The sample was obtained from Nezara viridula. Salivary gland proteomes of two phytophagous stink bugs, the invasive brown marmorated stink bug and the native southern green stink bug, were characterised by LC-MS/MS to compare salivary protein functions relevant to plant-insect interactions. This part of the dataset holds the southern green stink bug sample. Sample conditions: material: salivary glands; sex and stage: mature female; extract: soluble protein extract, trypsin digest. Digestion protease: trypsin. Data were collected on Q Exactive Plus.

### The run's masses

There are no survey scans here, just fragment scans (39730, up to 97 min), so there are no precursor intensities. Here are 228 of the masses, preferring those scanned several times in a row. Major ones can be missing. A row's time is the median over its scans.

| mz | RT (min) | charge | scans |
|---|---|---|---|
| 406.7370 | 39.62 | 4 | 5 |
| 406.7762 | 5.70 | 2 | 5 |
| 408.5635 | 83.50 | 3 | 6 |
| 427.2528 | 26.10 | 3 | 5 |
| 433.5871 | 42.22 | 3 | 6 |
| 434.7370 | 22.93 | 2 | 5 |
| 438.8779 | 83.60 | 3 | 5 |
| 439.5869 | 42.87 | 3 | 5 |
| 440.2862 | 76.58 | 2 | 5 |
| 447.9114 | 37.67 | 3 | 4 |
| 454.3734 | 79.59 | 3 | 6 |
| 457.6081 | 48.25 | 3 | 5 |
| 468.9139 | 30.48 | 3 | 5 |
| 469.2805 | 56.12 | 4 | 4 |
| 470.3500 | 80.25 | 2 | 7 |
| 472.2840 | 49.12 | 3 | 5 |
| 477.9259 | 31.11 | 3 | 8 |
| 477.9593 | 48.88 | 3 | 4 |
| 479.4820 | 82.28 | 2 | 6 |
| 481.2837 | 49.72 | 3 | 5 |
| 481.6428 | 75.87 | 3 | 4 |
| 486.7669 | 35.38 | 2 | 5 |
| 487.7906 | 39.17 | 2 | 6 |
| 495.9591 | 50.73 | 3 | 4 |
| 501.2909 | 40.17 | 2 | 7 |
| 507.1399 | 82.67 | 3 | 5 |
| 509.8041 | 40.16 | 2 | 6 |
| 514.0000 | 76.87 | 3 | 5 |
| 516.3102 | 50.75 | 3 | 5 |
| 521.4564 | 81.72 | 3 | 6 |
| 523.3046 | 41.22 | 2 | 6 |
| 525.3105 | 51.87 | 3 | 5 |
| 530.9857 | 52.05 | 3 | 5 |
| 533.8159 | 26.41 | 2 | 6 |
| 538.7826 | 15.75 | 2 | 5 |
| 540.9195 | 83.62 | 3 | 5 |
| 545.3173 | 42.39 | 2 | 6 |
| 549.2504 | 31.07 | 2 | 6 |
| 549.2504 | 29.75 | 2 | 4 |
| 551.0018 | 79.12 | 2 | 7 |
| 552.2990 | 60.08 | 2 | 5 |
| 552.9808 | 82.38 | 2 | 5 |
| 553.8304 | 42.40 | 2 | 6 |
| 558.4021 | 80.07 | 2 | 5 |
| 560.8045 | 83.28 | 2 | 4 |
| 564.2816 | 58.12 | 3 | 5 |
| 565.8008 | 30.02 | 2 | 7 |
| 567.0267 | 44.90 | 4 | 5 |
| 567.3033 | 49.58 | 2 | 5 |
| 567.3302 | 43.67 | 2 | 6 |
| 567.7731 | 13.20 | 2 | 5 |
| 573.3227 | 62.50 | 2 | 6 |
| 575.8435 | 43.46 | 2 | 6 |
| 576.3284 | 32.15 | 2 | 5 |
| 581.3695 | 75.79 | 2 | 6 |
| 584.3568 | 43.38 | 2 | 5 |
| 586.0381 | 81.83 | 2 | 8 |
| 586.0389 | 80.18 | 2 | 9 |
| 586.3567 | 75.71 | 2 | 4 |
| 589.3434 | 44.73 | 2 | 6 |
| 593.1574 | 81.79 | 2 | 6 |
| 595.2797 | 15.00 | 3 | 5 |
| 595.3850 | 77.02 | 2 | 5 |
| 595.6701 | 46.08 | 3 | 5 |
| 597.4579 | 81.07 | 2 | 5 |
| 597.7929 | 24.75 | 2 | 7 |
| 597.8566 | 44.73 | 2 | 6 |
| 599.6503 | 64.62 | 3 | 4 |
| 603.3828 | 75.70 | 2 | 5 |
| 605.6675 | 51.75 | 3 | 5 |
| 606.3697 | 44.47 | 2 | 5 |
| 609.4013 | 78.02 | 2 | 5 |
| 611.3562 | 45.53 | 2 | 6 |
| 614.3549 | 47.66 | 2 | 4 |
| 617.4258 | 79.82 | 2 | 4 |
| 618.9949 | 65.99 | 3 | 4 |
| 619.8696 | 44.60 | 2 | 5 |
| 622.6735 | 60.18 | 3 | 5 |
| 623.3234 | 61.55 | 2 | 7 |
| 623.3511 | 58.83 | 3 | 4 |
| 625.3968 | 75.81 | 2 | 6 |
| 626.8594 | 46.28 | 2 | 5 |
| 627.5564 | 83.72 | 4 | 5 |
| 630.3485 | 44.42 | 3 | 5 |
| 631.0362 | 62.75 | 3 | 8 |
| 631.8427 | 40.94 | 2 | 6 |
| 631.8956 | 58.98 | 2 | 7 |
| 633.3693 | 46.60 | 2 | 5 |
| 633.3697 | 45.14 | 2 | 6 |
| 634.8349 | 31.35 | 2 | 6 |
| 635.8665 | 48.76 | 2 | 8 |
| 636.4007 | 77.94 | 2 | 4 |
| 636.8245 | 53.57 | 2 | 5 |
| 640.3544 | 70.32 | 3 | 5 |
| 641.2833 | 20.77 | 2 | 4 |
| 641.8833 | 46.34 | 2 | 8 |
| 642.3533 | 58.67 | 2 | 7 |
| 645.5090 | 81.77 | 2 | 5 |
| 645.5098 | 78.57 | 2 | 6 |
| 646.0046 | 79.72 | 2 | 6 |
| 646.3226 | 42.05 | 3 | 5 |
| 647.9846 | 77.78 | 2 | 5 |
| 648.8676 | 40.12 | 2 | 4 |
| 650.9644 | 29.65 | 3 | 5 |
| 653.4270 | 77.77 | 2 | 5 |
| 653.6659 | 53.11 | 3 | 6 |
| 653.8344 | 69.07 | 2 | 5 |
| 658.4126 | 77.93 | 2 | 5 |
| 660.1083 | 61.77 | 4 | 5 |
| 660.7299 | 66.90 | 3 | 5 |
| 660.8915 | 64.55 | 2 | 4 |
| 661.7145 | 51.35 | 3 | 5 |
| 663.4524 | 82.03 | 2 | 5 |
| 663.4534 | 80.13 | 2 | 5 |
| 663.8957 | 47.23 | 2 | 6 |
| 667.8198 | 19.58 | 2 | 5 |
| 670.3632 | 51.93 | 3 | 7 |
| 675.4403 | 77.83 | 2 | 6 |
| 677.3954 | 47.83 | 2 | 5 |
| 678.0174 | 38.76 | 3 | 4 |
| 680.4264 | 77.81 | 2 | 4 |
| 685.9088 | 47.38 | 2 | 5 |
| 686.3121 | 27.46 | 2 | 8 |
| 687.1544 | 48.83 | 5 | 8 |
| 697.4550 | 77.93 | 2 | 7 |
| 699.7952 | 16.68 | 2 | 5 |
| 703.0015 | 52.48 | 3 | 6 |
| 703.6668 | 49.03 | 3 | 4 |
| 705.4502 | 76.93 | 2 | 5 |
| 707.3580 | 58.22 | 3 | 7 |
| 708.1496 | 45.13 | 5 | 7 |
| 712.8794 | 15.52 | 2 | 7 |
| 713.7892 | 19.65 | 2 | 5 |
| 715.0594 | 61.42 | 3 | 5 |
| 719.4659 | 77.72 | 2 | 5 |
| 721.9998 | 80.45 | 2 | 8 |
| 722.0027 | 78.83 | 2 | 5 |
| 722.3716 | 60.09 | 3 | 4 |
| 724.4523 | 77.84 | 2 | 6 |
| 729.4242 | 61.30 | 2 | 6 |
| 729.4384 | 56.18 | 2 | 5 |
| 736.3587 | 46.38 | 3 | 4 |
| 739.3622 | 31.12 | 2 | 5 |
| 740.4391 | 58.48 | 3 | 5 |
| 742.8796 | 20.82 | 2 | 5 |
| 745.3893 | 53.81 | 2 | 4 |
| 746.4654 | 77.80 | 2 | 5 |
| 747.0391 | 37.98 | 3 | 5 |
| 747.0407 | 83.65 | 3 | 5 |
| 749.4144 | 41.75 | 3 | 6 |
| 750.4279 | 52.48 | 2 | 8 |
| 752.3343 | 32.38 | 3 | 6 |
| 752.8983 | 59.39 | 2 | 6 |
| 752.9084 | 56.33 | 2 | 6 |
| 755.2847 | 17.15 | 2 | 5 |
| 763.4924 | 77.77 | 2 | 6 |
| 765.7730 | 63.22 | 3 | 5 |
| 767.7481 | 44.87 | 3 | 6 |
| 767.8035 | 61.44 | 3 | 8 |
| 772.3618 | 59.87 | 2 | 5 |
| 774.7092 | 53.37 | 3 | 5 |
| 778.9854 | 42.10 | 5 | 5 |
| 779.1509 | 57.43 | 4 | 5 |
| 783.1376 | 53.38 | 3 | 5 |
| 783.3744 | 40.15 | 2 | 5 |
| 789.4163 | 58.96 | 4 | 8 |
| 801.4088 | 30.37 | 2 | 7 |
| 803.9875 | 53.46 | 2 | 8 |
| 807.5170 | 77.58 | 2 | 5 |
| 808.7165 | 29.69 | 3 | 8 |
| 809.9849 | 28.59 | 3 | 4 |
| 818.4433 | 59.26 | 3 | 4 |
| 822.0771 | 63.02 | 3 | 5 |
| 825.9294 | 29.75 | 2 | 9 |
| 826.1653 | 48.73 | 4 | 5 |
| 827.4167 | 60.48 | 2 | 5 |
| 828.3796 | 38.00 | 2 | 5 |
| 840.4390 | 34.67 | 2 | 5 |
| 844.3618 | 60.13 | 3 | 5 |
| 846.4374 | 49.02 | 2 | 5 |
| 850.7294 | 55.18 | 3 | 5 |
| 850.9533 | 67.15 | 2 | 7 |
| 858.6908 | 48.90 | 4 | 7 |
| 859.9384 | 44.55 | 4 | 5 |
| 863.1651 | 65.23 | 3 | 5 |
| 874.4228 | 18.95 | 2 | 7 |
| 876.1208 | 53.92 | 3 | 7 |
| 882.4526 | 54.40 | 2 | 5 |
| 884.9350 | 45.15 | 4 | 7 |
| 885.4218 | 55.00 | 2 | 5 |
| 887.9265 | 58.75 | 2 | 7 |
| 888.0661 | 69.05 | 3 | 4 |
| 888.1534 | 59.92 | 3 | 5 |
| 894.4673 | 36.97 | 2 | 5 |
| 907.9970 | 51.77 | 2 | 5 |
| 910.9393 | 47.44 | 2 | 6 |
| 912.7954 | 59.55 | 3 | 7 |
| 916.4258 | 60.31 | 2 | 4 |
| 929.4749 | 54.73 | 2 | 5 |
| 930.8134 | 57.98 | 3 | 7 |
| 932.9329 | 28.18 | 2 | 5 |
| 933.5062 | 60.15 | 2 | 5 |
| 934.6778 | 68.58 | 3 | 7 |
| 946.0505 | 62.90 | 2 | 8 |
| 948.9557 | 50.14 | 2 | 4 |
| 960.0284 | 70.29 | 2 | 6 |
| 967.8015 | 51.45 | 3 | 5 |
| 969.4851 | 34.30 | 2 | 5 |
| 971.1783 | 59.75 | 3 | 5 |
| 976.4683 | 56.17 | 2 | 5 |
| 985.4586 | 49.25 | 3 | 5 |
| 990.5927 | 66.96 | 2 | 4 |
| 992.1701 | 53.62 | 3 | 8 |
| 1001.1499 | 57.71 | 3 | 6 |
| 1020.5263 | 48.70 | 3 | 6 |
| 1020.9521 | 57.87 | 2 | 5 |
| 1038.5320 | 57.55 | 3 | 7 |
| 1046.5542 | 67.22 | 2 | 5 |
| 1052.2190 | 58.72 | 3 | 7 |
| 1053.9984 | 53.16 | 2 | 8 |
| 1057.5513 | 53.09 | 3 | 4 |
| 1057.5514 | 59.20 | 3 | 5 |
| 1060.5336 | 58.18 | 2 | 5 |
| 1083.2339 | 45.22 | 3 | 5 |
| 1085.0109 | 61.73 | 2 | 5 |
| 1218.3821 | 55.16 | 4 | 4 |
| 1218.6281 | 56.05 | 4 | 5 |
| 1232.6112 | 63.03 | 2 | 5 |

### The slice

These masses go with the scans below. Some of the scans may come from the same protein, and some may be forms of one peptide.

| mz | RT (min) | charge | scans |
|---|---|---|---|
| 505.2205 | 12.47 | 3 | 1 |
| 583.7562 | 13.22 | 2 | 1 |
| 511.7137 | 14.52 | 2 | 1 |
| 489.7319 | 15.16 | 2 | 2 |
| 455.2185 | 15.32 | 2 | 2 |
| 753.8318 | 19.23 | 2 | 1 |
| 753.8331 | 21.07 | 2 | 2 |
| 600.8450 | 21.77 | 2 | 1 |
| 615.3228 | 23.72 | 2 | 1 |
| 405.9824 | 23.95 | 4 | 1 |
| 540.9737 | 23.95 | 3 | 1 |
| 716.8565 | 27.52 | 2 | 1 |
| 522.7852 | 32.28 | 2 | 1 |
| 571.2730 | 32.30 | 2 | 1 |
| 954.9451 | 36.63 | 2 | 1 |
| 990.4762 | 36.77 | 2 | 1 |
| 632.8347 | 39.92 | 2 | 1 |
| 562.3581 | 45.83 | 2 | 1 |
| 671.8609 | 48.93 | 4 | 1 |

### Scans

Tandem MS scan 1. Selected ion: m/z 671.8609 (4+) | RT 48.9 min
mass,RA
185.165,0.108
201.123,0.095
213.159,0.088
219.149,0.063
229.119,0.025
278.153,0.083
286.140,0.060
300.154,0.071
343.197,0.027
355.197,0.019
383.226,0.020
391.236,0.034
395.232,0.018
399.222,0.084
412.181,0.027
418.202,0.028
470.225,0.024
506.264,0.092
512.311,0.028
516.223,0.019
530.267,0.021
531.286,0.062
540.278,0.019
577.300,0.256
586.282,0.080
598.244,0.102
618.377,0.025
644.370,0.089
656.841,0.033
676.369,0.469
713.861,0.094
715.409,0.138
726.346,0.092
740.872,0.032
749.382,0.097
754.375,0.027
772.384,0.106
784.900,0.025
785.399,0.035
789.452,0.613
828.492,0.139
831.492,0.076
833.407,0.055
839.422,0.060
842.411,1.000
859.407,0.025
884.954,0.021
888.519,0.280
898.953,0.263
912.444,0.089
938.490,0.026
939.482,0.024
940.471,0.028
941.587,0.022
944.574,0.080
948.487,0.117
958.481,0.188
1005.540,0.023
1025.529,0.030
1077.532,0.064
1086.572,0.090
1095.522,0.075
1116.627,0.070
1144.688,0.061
Peak identities:
m/z 278.15: y2
m/z 391.24: y3
m/z 506.26: y4
m/z 577.30: y5
m/z 676.37: y6
m/z 789.45: y7
m/z 395.23: y7^2
m/z 888.52: y8
m/z 1116.63: y10
m/z 343.20: b3
m/z 586.28: b6
m/z 772.38: b8
m/z 859.41: b9
m/z 958.48: b10
m/z 1086.57: b11
m/z 656.84: b13^2
m/z 713.86: b14^2
m/z 749.38: b15^2
m/z 784.90: b16^2
m/z 842.41: b17^2
m/z 898.95: b18^2
m/z 948.49: b19^2
m/z 754.38: b8-H2O
m/z 940.47: b10-H2O
m/z 740.87: b15-NH3^2
m/z 833.41: b17-H2O^2
m/z 939.48: b19-H2O^2
m/z 185.17: internal IV-CO
m/z 201.12: internal DI-CO
m/z 213.16: internal IV
m/z 229.12: internal DI
m/z 286.14: internal VDA
m/z 300.15: internal ADI
m/z 355.20: internal KPE
m/z 399.22: internal ADIV
m/z 412.18: internal PENA
m/z 598.24: internal PENAAD
m/z 785.40: b16^2 isotope
Proposed peptides:
* KVDAGDSVSVKPENAADIVLVADLMK (almost certain, 99%)

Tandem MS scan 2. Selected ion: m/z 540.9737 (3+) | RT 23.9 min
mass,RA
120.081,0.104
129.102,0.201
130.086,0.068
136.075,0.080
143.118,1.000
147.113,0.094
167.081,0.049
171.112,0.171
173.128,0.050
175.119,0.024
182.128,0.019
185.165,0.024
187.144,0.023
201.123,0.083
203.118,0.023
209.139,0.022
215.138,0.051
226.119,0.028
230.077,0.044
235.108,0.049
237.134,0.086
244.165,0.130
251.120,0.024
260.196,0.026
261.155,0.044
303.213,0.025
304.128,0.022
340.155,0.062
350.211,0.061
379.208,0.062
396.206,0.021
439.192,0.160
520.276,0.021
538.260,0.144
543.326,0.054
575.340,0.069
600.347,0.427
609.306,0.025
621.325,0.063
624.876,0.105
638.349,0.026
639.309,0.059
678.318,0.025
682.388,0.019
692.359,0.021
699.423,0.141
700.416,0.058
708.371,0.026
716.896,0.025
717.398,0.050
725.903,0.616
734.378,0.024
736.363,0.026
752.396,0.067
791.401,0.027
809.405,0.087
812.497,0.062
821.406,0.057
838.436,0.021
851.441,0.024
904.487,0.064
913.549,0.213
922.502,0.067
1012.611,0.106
Peak identities:
m/z 147.11: y1
m/z 244.17: y2
m/z 543.33: y5
m/z 600.35: y6
m/z 699.42: y7
m/z 350.21: y7^2
m/z 812.50: y8
m/z 913.55: y9
m/z 1012.61: y10
m/z 575.34: y11^2
m/z 624.88: y12^2
m/z 682.39: y13^2
m/z 725.90: y14^2
m/z 171.11: b2
m/z 609.31: b6
m/z 708.37: b7
m/z 809.41: b8
m/z 922.50: b9
m/z 129.10: y1-H2O
m/z 130.09: y1-NH3
m/z 716.90: y14-H2O^2
m/z 717.40: y14-NH3^2
m/z 791.40: b8-H2O
m/z 396.21: b8-H2O^2
m/z 904.49: b9-H2O
m/z 143.12: a2
m/z 173.13: internal IS-CO
m/z 187.14: internal TL-CO
m/z 201.12: internal IS
m/z 209.14: internal VH-CO
m/z 215.14: internal TL
m/z 237.13: internal VH
m/z 439.19: internal SDVH
Proposed peptides:
* GISDVHVTLVGGNKPK (almost certain, 99%)

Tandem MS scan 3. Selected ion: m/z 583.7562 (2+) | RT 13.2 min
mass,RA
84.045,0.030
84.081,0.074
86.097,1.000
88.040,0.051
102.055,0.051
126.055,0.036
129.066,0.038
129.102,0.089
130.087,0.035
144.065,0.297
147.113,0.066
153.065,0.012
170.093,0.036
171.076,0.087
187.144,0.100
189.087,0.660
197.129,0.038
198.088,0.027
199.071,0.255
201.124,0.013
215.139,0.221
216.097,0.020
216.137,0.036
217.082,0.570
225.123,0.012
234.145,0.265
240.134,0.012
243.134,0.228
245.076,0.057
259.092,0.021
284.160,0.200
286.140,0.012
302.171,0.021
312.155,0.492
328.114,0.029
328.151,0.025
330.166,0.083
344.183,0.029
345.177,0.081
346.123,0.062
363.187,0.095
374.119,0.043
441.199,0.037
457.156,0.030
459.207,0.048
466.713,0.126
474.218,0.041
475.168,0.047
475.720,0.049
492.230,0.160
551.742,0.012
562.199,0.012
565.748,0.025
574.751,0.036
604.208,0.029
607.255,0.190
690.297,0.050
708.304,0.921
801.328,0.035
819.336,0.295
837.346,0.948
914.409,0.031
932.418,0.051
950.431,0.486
Peak identities:
m/z 147.11: y1
m/z 950.43: y8
m/z 475.72: y8^2
m/z 217.08: b2
m/z 346.12: b3
m/z 562.20: b5
m/z 129.10: y1-H2O
m/z 130.09: y1-NH3
m/z 932.42: y8-H2O
m/z 466.71: y8-H2O^2
m/z 199.07: b2-H2O
m/z 328.11: b3-H2O
m/z 102.06: a1
m/z 189.09: a2
m/z 574.75: precursor-H2O^2
m/z 459.21: internal SEEI
m/z 84.05: imm E-H2O
m/z 84.08: imm K-NH3
m/z 86.10: imm L/I
m/z 88.04: imm D
Proposed peptides:
* ESETDSEEIK (less likely, 35%)
Another precursor seems to contribute: DTLQTDEESK, 2+, precursor 583.26. Ions: y2 234.15, b3 330.17, y3 363.19, y4 492.23, y5 607.26, y6 708.30

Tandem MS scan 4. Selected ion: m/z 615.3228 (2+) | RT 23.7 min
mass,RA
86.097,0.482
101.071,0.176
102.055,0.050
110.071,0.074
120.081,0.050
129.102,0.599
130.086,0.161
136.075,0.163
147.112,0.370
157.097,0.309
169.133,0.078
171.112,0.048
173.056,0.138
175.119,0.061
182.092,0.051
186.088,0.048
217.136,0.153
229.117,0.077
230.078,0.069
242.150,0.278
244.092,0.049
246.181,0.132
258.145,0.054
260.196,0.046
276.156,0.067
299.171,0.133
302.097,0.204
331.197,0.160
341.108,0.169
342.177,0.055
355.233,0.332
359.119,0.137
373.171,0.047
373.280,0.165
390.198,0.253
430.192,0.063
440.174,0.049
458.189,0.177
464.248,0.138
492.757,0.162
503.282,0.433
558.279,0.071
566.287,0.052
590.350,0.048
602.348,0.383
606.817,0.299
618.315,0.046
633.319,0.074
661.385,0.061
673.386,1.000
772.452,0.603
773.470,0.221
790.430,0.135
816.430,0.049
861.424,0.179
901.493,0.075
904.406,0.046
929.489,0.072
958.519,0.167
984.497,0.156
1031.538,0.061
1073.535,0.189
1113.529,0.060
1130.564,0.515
Peak identities:
m/z 147.11: y1
m/z 276.16: y2
m/z 390.20: y3
m/z 503.28: y4
m/z 602.35: y5
m/z 673.39: y6
m/z 772.45: y7
m/z 901.49: y8
m/z 958.52: y9
m/z 1073.54: y10
m/z 1130.56: y11
m/z 157.10: b2
m/z 458.19: b5
m/z 130.09: y1-NH3
m/z 258.15: y2-H2O
m/z 373.17: y3-NH3
m/z 1113.53: y11-NH3
m/z 440.17: b5-H2O
m/z 129.10: a2
m/z 430.19: a5
m/z 171.11: internal VA
m/z 173.06: internal GN[+0.9840]
m/z 229.12: internal EV
m/z 230.08: internal GN[+0.9840]G
m/z 244.09: internal NE
m/z 302.10: internal N[+0.9840]GE
m/z 359.12: internal GN[+0.9840]GE
m/z 86.10: imm L/I
m/z 102.06: imm E
Proposed peptides:
* VGN[+0.9840]GEVAVLNEK (almost certain, 99%)

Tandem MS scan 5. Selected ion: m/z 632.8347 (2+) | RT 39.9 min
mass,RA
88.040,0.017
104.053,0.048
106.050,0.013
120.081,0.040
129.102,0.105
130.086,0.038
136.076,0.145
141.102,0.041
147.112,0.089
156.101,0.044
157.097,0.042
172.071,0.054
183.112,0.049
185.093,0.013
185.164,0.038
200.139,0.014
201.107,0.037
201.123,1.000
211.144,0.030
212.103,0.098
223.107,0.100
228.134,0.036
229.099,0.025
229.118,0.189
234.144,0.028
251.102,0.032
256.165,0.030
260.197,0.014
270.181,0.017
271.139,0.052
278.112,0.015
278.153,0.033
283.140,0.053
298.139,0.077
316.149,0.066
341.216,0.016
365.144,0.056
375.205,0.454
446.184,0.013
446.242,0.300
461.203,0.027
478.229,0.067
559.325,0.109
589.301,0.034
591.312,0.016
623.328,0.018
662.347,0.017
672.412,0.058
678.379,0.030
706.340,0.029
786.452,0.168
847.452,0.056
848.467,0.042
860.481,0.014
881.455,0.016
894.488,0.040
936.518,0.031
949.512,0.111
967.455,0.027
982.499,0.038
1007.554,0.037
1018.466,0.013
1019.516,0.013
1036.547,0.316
Peak identities:
m/z 147.11: y1
m/z 278.15: y2
m/z 375.21: y3
m/z 446.24: y4
m/z 559.33: y5
m/z 672.41: y6
m/z 786.45: y7
m/z 949.51: y8
m/z 1036.55: y9
m/z 229.12: b2
m/z 316.15: b3
m/z 706.34: b6
m/z 129.10: y1-H2O
m/z 130.09: y1-NH3
m/z 1019.52: y9-NH3
m/z 298.14: b3-H2O
m/z 461.20: b4-H2O
m/z 88.04: a1
m/z 201.12: a2
m/z 200.14: internal NL-CO
m/z 201.11: internal PM-CO
m/z 223.11: internal SY-CO
m/z 228.13: internal NL
m/z 229.10: internal PM
m/z 251.10: internal SY
m/z 278.11: internal YN
m/z 341.22: internal NLI
m/z 365.14: internal SYN
m/z 478.23: internal ISYN
m/z 104.05: imm M
m/z 136.08: imm Y
Proposed peptides:
* DISYNLIAPMK (almost certain, 99%)

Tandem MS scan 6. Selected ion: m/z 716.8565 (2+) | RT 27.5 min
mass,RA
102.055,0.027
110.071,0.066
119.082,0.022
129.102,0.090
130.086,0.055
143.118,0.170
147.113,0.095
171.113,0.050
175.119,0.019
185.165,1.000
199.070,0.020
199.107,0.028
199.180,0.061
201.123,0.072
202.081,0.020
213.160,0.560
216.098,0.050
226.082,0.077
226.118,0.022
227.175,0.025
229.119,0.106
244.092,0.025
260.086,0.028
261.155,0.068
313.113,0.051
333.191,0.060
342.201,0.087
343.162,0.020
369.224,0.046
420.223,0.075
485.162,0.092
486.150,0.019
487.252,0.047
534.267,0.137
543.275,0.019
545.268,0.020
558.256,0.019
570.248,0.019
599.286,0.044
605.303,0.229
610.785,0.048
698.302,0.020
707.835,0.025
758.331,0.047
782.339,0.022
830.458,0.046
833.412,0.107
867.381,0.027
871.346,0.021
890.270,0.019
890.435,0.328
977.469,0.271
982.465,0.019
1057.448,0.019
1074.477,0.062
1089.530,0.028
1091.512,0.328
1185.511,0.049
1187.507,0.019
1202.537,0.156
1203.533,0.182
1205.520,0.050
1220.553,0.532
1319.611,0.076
Peak identities:
m/z 147.11: y1
m/z 333.19: y2
m/z 420.22: y3
m/z 534.27: y4
m/z 605.30: y5
m/z 833.41: y7
m/z 890.44: y8
m/z 977.47: y9
m/z 1091.51: y10
m/z 1220.55: y11
m/z 610.79: y11^2
m/z 1319.61: y12
m/z 213.16: b2
m/z 342.20: b3
m/z 543.28: b5
m/z 129.10: y1-H2O
m/z 130.09: y1-NH3
m/z 1074.48: y10-NH3
m/z 1202.54: y11-H2O
m/z 1203.53: y11-NH3
m/z 698.30: b7-NH3
m/z 185.17: a2
m/z 201.12: internal VE-CO
m/z 202.08: internal NS
m/z 216.10: internal EN-CO
m/z 226.08: internal EN-H2O
m/z 229.12: internal VE
m/z 244.09: internal EN
m/z 260.09: internal SGD
m/z 343.16: internal VEN
m/z 102.06: imm E
Proposed peptides:
* IVENSGDLANSWK (almost certain, 99%)

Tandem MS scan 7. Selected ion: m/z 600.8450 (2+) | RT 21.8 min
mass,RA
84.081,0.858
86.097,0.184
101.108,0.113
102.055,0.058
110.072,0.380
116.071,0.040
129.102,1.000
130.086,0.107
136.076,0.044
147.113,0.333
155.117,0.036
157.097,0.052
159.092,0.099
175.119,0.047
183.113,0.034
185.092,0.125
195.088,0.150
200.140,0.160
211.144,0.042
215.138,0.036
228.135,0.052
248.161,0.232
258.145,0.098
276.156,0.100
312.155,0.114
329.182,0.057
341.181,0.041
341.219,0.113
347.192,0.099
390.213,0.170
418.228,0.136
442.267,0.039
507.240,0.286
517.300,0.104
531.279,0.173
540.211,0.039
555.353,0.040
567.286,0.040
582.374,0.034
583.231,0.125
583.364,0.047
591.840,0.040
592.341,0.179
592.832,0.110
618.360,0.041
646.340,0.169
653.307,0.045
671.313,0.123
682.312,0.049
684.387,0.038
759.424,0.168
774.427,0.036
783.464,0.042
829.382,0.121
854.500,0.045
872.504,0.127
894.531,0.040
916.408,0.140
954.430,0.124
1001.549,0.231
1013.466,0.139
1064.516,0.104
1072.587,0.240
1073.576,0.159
Peak identities:
m/z 147.11: y1
m/z 276.16: y2
m/z 347.19: y3
m/z 418.23: y4
m/z 517.30: y5
m/z 646.34: y6
m/z 759.42: y7
m/z 872.50: y8
m/z 1001.55: y9
m/z 1072.59: y10
m/z 200.14: b2
m/z 329.18: b3
m/z 442.27: b4
m/z 555.35: b5
m/z 684.39: b6
m/z 783.46: b7
m/z 854.50: b8
m/z 129.10: y1-H2O
m/z 130.09: y1-NH3
m/z 258.15: y2-H2O
m/z 183.11: b2-NH3
m/z 312.16: b3-NH3
m/z 101.11: a1
m/z 591.84: precursor-H2O^2
m/z 84.08: imm K-NH3
m/z 86.10: imm L/I
m/z 102.06: imm E
Proposed peptides:
* KAELIEVAAEK (almost certain, 99%)

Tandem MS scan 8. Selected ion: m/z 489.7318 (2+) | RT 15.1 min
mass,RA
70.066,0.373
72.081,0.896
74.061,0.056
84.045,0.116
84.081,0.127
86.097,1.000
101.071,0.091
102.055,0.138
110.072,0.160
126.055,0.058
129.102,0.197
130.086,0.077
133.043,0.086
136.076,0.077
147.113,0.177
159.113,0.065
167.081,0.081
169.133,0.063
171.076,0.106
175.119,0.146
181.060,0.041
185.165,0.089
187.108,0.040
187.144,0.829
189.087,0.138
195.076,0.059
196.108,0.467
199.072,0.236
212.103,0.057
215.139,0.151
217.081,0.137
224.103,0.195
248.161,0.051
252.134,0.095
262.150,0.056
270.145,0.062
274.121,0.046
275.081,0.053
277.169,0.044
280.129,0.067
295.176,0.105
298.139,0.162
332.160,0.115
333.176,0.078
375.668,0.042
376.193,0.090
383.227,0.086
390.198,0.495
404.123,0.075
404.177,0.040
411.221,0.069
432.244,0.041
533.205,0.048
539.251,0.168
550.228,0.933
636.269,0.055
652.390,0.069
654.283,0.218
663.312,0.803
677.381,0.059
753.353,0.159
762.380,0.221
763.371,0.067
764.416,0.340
Peak identities:
m/z 147.11: y1
m/z 333.18: y3
m/z 390.20: y4
m/z 550.23: y5
m/z 663.31: y6
m/z 332.16: y6^2
m/z 762.38: y7
m/z 217.08: b2
m/z 129.10: y1-H2O
m/z 130.09: y1-NH3
m/z 533.21: y5-NH3
m/z 199.07: b2-H2O
m/z 298.14: b3-H2O
m/z 411.22: b4-H2O
m/z 102.06: a1
m/z 189.09: a2
m/z 159.11: internal SV-CO
m/z 187.11: internal SV
m/z 274.12: internal LC[+57.0215]
m/z 275.08: internal C[+57.0215]GG
m/z 404.12: internal C[+57.0215]GGE
m/z 72.08: imm V
m/z 84.05: imm E-H2O
m/z 84.08: imm K-NH3
m/z 86.10: imm L/I
m/z 133.04: imm C(cam)
Proposed peptides:
* ESVLC[+57.0215]GGEK (almost certain, 99%)

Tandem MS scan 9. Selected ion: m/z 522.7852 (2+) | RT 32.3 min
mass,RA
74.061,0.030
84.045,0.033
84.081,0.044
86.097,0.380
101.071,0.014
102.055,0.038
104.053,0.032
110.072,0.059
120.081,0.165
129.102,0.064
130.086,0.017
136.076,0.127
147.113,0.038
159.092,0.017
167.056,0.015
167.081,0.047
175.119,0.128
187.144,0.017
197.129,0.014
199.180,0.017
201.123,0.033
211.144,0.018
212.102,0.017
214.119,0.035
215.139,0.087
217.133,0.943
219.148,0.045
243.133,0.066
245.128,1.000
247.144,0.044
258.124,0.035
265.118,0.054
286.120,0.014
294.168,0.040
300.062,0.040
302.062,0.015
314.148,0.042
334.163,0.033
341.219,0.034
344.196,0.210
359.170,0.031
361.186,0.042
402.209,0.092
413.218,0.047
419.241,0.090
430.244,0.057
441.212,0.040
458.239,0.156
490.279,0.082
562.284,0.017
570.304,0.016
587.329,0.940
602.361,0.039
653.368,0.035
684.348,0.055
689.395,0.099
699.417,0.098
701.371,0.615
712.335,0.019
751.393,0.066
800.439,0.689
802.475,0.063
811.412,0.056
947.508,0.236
Peak identities:
m/z 175.12: y1
m/z 419.24: y3
m/z 490.28: y4
m/z 587.33: y5
m/z 294.17: y5^2
m/z 701.37: y6
m/z 800.44: y7
m/z 947.51: y8
m/z 245.13: b2
m/z 344.20: b3
m/z 458.24: b4
m/z 402.21: y3-NH3
m/z 570.30: y5-NH3
m/z 684.35: y6-NH3
m/z 441.21: b4-NH3
m/z 217.13: a2
m/z 430.24: a4
m/z 212.10: internal NP
m/z 214.12: internal VN
m/z 219.15: internal FV-CO
m/z 247.14: internal FV
m/z 361.19: internal FVN
m/z 413.22: internal PAPF
m/z 120.08: imm F
Proposed peptides:
* PFVNPAPFR (almost certain, 99%)

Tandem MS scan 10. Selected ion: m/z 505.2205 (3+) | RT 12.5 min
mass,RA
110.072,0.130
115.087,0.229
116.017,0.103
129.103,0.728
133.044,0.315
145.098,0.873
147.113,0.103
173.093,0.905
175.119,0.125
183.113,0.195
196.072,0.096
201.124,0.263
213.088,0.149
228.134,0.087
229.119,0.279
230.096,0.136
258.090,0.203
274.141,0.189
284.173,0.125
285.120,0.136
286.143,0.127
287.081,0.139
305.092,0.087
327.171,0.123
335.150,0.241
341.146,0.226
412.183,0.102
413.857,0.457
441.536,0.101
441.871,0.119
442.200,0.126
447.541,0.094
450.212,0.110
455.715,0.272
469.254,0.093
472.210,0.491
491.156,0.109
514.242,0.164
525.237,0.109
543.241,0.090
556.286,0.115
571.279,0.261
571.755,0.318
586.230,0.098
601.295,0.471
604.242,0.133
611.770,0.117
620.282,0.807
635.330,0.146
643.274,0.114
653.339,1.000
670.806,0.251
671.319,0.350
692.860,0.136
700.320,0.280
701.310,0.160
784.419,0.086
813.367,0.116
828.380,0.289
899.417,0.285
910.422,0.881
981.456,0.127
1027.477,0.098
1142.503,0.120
Peak identities:
m/z 147.11: y1
m/z 284.17: y2
m/z 469.25: y4
m/z 556.29: y5
m/z 653.34: y6
m/z 327.17: y6^2
m/z 813.37: y7
m/z 910.42: y8
m/z 455.72: y8^2
m/z 981.46: y9
m/z 643.27: y12^2
m/z 229.12: b2
m/z 286.14: b3
m/z 604.24: b6
m/z 129.10: y1-H2O
m/z 635.33: y6-H2O
m/z 586.23: b6-H2O
m/z 201.12: a2
m/z 287.08: internal GSC[+57.0215]-H2O
m/z 305.09: internal GSC[+57.0215]
m/z 110.07: imm H
m/z 133.04: imm C(cam)
Proposed peptides:
* LDGSC[+57.0215]APC[+57.0215]PSGQHK (almost certain, 99%)
Another precursor seems to contribute: TATPDQAQEVHC[+57.0215]R, 3+, precursor 504.90. Ions: b2 173.09, y1 175.12, b3 274.14, y2 335.15, y3 472.21, y4 571.28, y5 700.32, y6 828.38, y7 899.42, y8 1027.48, y9 1142.50

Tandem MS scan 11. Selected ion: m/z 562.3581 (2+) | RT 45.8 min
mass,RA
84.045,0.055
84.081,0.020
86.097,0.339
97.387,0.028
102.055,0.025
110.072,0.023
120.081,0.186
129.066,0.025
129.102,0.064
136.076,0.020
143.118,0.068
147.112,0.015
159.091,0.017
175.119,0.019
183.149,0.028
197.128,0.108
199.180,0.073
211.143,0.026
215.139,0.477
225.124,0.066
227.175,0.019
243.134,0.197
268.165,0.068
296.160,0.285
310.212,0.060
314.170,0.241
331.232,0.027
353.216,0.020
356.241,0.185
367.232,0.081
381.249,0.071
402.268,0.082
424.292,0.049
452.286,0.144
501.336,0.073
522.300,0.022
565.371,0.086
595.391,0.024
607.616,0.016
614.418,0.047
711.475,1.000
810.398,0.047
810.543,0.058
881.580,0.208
Peak identities:
m/z 147.11: y1
m/z 331.23: y3
m/z 402.27: y4
m/z 501.34: y5
m/z 614.42: y6
m/z 711.48: y7
m/z 356.24: y7^2
m/z 810.54: y8
m/z 881.58: y9
m/z 243.13: b2
m/z 314.17: b3
m/z 129.10: y1-H2O
m/z 225.12: b2-H2O
m/z 296.16: b3-H2O
m/z 102.06: a1
m/z 215.14: a2
m/z 183.15: internal PL-CO
m/z 197.13: internal VP
m/z 211.14: internal PL
m/z 268.17: internal AVP
m/z 310.21: internal VPL
m/z 381.25: internal IAVP
m/z 452.29: internal PLVAA
m/z 565.37: internal PLVAAL
m/z 84.05: imm E-H2O
m/z 84.08: imm K-NH3
m/z 86.10: imm L/I
Proposed peptides:
* EIAVPLVAALK (almost certain, 99%)

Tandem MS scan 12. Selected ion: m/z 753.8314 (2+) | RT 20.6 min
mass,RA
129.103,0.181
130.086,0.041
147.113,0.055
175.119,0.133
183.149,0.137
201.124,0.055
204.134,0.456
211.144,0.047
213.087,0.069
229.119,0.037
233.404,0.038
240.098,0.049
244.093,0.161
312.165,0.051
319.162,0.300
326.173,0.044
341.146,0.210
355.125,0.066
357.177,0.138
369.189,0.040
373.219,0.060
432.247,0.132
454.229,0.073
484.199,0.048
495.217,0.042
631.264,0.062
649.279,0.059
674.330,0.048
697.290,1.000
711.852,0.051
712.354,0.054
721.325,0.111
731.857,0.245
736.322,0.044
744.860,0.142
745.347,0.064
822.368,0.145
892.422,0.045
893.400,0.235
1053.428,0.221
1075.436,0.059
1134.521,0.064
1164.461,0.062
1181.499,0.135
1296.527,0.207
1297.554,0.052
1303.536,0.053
Peak identities:
m/z 147.11: y1
m/z 204.13: y2
m/z 319.16: y3
m/z 432.25: y4
m/z 721.33: y6
m/z 822.37: y7
m/z 893.40: y8
m/z 1053.43: y9
m/z 1181.50: y10
m/z 1296.53: y11
m/z 697.29: y12^2
m/z 211.14: b2
m/z 326.17: b3
m/z 454.23: b4
m/z 1075.44: b9
m/z 1303.54: b11
m/z 129.10: y1-H2O
m/z 130.09: y1-NH3
m/z 1164.46: y10-NH3
m/z 183.15: a2
m/z 201.12: internal IN[+0.9840]-CO
m/z 213.09: internal PD
m/z 229.12: internal IN[+0.9840]
m/z 244.09: internal DQ
m/z 341.15: internal PDQ
Proposed peptides:
* LPDQC[+57.0215]ATC[+57.0215]EIN[+0.9840]GK (almost certain, 99%)

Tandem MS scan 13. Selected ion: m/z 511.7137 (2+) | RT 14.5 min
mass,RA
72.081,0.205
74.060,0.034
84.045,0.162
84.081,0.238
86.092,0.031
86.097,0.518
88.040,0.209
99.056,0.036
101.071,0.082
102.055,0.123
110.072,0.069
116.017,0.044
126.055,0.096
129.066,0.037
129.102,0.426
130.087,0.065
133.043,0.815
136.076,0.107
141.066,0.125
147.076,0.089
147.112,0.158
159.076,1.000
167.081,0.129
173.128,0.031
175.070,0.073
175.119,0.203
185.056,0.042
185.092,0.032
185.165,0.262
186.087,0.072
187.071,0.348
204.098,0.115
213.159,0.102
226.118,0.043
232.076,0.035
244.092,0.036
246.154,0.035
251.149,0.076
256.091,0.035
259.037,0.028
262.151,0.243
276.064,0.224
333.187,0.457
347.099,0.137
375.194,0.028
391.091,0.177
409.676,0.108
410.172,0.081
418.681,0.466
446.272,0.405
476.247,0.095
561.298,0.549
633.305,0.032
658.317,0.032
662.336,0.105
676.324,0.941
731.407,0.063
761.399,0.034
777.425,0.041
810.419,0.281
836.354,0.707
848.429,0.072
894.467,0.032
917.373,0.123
Peak identities:
m/z 175.12: y1
m/z 262.15: y2
m/z 333.19: y3
m/z 446.27: y4
m/z 561.30: y5
m/z 676.32: y6
m/z 836.35: y7
m/z 418.68: y7^2
m/z 187.07: b2
m/z 347.10: b3
m/z 658.32: y6-H2O
m/z 409.68: y7-H2O^2
m/z 410.17: y7-NH3^2
m/z 88.04: a1
m/z 159.08: a2
m/z 232.08: internal AC[+57.0215]
m/z 276.06: internal C[+57.0215]D
m/z 391.09: internal C[+57.0215]DD
m/z 86.10: imm L/I
m/z 133.04: imm C(cam)
Proposed peptides:
* DAC[+57.0215]DDLASR (almost certain, 99%)

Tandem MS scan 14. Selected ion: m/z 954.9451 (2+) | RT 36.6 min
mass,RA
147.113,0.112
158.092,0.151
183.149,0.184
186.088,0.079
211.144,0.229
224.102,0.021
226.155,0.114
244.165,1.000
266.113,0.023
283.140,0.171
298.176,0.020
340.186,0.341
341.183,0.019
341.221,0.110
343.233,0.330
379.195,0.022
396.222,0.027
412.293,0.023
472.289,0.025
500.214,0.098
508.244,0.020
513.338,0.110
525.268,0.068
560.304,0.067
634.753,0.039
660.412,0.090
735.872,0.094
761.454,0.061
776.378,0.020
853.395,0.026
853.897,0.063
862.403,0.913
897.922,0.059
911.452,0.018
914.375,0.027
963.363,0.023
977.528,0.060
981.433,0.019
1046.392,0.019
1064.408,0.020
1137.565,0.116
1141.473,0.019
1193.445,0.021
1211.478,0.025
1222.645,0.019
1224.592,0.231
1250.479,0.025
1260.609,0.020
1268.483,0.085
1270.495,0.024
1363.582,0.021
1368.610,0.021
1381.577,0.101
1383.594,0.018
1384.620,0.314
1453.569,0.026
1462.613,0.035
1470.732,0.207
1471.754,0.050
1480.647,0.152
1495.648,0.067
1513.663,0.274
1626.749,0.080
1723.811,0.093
Peak identities:
m/z 147.11: y1
m/z 244.17: y2
m/z 343.23: y3
m/z 513.34: y5
m/z 660.41: y6
m/z 761.45: y7
m/z 977.53: y9
m/z 1137.57: y10
m/z 1224.59: y11
m/z 1384.62: y12
m/z 1513.66: y13
m/z 1626.75: y14
m/z 1723.81: y15
m/z 862.40: y15^2
m/z 897.92: y16^2
m/z 186.09: b2
m/z 283.14: b3
m/z 396.22: b4
m/z 525.27: b5
m/z 1453.57: b13
m/z 226.16: y2-H2O
m/z 1495.65: y13-H2O
m/z 853.40: y15-H2O^2
m/z 853.90: y15-NH3^2
m/z 266.11: b3-NH3
m/z 379.20: b4-NH3
m/z 508.24: b5-NH3
m/z 158.09: a2
m/z 183.15: internal PL-CO
m/z 211.14: internal PL
m/z 340.19: internal PLE
m/z 500.21: internal PLEC[+57.0215]
Proposed peptides:
* NAPLEC[+57.0215]SC[+57.0215]DTTFGIVPK (almost certain, 99%)

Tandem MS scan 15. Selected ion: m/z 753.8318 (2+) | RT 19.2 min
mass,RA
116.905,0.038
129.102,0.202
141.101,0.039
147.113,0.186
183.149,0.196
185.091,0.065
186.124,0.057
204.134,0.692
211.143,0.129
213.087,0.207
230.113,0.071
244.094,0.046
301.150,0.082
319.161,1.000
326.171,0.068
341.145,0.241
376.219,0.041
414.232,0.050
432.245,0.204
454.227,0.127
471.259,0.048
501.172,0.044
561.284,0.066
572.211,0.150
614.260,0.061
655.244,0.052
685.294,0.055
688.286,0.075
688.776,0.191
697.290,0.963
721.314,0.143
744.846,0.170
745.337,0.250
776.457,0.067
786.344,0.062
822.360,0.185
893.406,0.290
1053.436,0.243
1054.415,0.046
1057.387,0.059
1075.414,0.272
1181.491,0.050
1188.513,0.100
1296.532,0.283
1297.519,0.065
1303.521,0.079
Same precursor as scan 12. Recurring here: that scan's y4, y6, y7, y8, y9, y10, y11 and y12^2.
Peak identities:
m/z 147.11: y1
m/z 204.13: y2
m/z 319.16: y3
m/z 432.25: y4
m/z 561.28: y5
m/z 721.31: y6
m/z 822.36: y7
m/z 893.41: y8
m/z 1053.44: y9
m/z 1181.49: y10
m/z 1296.53: y11
m/z 697.29: y12^2
m/z 211.14: b2
m/z 326.17: b3
m/z 454.23: b4
m/z 614.26: b5
m/z 685.29: b6
m/z 786.34: b7
m/z 1075.41: b9
m/z 1188.51: b10
m/z 1303.52: b11
m/z 129.10: y1-H2O
m/z 186.12: y2-H2O
m/z 301.15: y3-H2O
m/z 414.23: y4-H2O
m/z 688.29: y12-H2O^2
m/z 688.78: y12-NH3^2
m/z 1057.39: b9-H2O
m/z 183.15: a2
m/z 185.09: internal PD-CO
m/z 213.09: internal PD
m/z 244.09: internal DQ
m/z 341.15: internal PDQ
m/z 501.17: internal PDQC[+57.0215]
m/z 572.21: internal PDQC[+57.0215]A
Proposed peptides:
* LPDQC[+57.0215]ATC[+57.0215]EIN[+0.9840]GK (almost certain, 99%)

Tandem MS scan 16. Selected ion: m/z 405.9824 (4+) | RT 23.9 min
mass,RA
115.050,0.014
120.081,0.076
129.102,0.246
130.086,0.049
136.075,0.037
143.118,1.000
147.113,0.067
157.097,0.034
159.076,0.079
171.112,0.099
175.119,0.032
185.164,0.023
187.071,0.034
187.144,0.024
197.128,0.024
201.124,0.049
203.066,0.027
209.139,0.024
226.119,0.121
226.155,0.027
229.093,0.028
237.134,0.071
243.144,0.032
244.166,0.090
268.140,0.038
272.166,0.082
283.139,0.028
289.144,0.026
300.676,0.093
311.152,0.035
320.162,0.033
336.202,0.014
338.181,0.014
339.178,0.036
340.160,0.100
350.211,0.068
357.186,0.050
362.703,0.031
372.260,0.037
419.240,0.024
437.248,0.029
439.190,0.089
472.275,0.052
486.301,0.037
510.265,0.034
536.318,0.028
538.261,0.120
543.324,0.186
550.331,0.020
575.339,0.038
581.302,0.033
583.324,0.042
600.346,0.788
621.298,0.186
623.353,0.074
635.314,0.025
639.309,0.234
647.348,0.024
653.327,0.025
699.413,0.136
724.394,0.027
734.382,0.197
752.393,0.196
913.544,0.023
Same neutral mass as scan 2, in a different charge state and at about the same time. Recurring here: scan 2's y1, y2, y5, y6, y7, y7^2, y9 and y11^2.
Peak identities:
m/z 147.11: y1
m/z 244.17: y2
m/z 372.26: y3
m/z 486.30: y4
m/z 543.32: y5
m/z 272.17: y5^2
m/z 600.35: y6
m/z 300.68: y6^2
m/z 699.41: y7
m/z 350.21: y7^2
m/z 913.54: y9
m/z 575.34: y11^2
m/z 171.11: b2
m/z 129.10: y1-H2O
m/z 130.09: y1-NH3
m/z 226.16: y2-H2O
m/z 583.32: y6-NH3
m/z 143.12: a2
m/z 115.05: internal GG
m/z 157.10: internal VG
m/z 201.12: internal IS
m/z 203.07: internal SD
m/z 209.14: internal VH-CO
m/z 229.09: internal GGN
m/z 237.13: internal VH
m/z 243.14: internal NK
m/z 336.20: internal VHV
m/z 338.18: internal HVT
m/z 357.19: internal GGNK
m/z 437.25: internal VHVT
m/z 439.19: internal SDVH
Proposed peptides:
* GISDVHVTLVGGNKPK (almost certain, 99%)

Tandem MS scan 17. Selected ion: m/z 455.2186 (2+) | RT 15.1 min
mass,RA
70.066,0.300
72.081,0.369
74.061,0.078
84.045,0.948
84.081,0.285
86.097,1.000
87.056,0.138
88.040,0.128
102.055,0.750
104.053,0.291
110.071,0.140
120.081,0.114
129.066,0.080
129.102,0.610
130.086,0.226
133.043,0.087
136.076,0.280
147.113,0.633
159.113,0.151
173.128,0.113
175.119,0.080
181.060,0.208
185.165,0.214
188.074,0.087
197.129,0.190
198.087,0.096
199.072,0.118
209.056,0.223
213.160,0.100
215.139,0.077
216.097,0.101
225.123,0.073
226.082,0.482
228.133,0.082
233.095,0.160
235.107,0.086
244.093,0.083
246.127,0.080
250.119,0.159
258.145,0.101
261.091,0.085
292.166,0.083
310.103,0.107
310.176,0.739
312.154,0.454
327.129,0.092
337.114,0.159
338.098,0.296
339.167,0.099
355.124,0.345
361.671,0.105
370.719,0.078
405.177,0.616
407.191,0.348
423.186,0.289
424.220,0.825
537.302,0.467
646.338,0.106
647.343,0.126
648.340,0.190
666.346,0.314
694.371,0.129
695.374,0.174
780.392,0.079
Peak identities:
m/z 147.11: y1
m/z 310.18: y2
m/z 424.22: y3
m/z 537.30: y4
m/z 666.35: y5
m/z 780.39: y6
m/z 244.09: b2
m/z 129.10: y1-H2O
m/z 130.09: y1-NH3
m/z 292.17: y2-H2O
m/z 407.19: y3-NH3
m/z 648.34: y5-H2O
m/z 226.08: b2-H2O
m/z 355.12: b3-H2O
m/z 102.06: a1
m/z 216.10: a2
m/z 228.13: internal LN
m/z 84.05: imm E-H2O
m/z 84.08: imm K-NH3
m/z 86.10: imm L/I
m/z 87.06: imm N
m/z 136.08: imm Y
Proposed peptides:
* ENELNYK (almost certain, 99%)

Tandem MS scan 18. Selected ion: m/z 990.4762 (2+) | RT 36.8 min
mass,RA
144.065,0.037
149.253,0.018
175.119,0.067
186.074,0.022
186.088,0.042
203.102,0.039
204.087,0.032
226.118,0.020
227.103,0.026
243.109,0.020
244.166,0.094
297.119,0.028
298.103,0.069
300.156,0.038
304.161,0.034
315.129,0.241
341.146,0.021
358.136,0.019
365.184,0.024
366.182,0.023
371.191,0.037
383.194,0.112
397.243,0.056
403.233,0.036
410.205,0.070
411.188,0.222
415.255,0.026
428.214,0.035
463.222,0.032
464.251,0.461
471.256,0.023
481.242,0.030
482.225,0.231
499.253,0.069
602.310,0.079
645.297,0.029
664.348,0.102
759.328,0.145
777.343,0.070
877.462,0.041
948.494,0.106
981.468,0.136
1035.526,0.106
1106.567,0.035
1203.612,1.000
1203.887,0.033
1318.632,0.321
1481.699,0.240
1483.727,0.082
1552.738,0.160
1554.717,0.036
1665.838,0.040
Peak identities:
m/z 175.12: y1
m/z 304.16: y2
m/z 403.23: y3
m/z 664.35: y5
m/z 877.46: y7
m/z 948.49: y8
m/z 1035.53: y9
m/z 1106.57: y10
m/z 1203.61: y11
m/z 602.31: y11^2
m/z 1318.63: y12
m/z 1481.70: y13
m/z 1552.74: y14
m/z 1665.84: y15
m/z 186.09: b2
m/z 315.13: b3
m/z 428.21: b4
m/z 499.25: b5
m/z 777.34: b7
m/z 297.12: b3-H2O
m/z 298.10: b3-NH3
m/z 410.21: b4-H2O
m/z 411.19: b4-NH3
m/z 481.24: b5-H2O
m/z 482.23: b5-NH3
m/z 645.30: b6-NH3
m/z 759.33: b7-H2O
m/z 471.26: a5
m/z 981.47: precursor-H2O^2
m/z 300.16: internal GEL
m/z 371.19: internal GELA
m/z 463.22: internal LAYD
Proposed peptides:
* QGELAYDPASANVNFVER (almost certain, 99%)

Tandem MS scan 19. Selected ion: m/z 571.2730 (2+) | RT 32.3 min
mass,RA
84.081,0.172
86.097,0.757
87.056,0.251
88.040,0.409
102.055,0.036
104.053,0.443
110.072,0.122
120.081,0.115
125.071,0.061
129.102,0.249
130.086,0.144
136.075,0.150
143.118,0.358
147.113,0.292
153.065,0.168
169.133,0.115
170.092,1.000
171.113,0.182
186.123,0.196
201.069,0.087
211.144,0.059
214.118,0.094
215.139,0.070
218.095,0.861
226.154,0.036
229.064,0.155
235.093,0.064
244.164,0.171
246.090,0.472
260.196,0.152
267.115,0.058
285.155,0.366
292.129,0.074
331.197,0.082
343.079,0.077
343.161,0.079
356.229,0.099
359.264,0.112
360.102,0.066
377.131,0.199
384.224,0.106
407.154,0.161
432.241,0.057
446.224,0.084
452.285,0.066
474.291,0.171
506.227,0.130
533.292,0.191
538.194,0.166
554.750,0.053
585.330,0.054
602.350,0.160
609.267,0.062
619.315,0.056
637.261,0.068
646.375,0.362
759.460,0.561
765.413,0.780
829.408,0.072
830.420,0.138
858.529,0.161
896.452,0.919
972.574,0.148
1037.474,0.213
Peak identities:
m/z 147.11: y1
m/z 260.20: y2
m/z 359.26: y3
m/z 474.29: y4
m/z 602.35: y5
m/z 765.41: y6
m/z 896.45: y7
m/z 246.09: b2
m/z 377.13: b3
m/z 129.10: y1-H2O
m/z 130.09: y1-NH3
m/z 229.06: b2-NH3
m/z 360.10: b3-NH3
m/z 87.06: a1
m/z 218.10: a2
m/z 292.13: internal YQ
m/z 343.16: internal QDV
m/z 407.15: internal YQD
m/z 506.23: internal YQDV
m/z 538.19: internal MYQD
m/z 84.08: imm K-NH3
m/z 86.10: imm L/I
m/z 88.04: imm D
m/z 104.05: imm M
m/z 136.08: imm Y
Proposed peptides:
* NMMYQDVLK (almost certain, 99%)
Another precursor seems to contribute: GLNVLITTSPK, 2+, precursor 571.84. Ions: b2 171.11, y2 244.16, b3 285.16, y3 331.20, b4 384.22, y4 432.24, y5 533.29, y6 646.38, y7 759.46, y8 858.53, y9 972.57

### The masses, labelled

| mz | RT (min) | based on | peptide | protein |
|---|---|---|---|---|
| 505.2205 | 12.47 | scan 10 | LDGSC[+57.0215]APC[+57.0215]PSGQHK | Apolipophorin (A0A9P0E3J0) |
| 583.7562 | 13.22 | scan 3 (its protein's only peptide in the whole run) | ESETDSEEIK (only a guess) | Peroxin-19 (A0A9P0HSK3), if the peptide is right (rests on one peptide) |
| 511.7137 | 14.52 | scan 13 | DAC[+57.0215]DDLASR | Apolipophorin (A0A9P0E3J0) |
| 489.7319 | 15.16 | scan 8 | ESVLC[+57.0215]GGEK | Apolipophorin (A0A9P0E3J0) |
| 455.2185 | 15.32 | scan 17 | ENELNYK | Apolipophorin (A0A9P0E3J0) |
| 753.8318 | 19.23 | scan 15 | LPDQC[+57.0215]ATC[+57.0215]EIN[+0.9840]GK | Apolipophorin (A0A9P0E3J0) |
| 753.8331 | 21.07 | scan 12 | LPDQC[+57.0215]ATC[+57.0215]EIN[+0.9840]GK | Apolipophorin (A0A9P0E3J0) |
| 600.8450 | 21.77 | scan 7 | KAELIEVAAEK | Apolipophorin (A0A9P0E3J0) |
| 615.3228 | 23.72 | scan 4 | VGN[+0.9840]GEVAVLNEK | Apolipophorin (A0A9P0E3J0) |
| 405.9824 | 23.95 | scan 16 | GISDVHVTLVGGNKPK | Apolipophorin (A0A9P0E3J0) |
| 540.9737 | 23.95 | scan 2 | GISDVHVTLVGGNKPK | Apolipophorin (A0A9P0E3J0) |
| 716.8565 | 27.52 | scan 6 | IVENSGDLANSWK | Apolipophorin (A0A9P0E3J0) |
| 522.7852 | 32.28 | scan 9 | PFVNPAPFR | Apolipophorin (A0A9P0E3J0) |
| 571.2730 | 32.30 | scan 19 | NMMYQDVLK | Apolipophorin (A0A9P0E3J0) |
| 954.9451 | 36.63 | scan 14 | NAPLEC[+57.0215]SC[+57.0215]DTTFGIVPK | Apolipophorin (A0A9P0E3J0) |
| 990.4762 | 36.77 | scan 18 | QGELAYDPASANVNFVER | Apolipophorin (A0A9P0E3J0) |
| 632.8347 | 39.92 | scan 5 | DISYNLIAPMK | Apolipophorin (A0A9P0E3J0) |
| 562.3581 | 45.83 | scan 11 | EIAVPLVAALK | Apolipophorin (A0A9P0E3J0) |
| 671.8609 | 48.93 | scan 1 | KVDAGDSVSVKPENAADIVLVADLMK | Apolipophorin (A0A9P0E3J0) |

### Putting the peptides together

- Scans 1, 2, 4, 5, 6, 7, 8, 9, 10, 11, 12, 13, 14, 15, 16, 17, 18 and 19: 16 peptides of Apolipophorin (NEZAVI_LOCUS2652, A0A9P0E3J0). These scans cover residues 2955-2981, 3003-3020, 3049-3105, 3112-3127, 3138-3155, 3184-3192, 3234-3244, 3248-3268, 3303-3313 and 3322-3338 of its 3345 residues.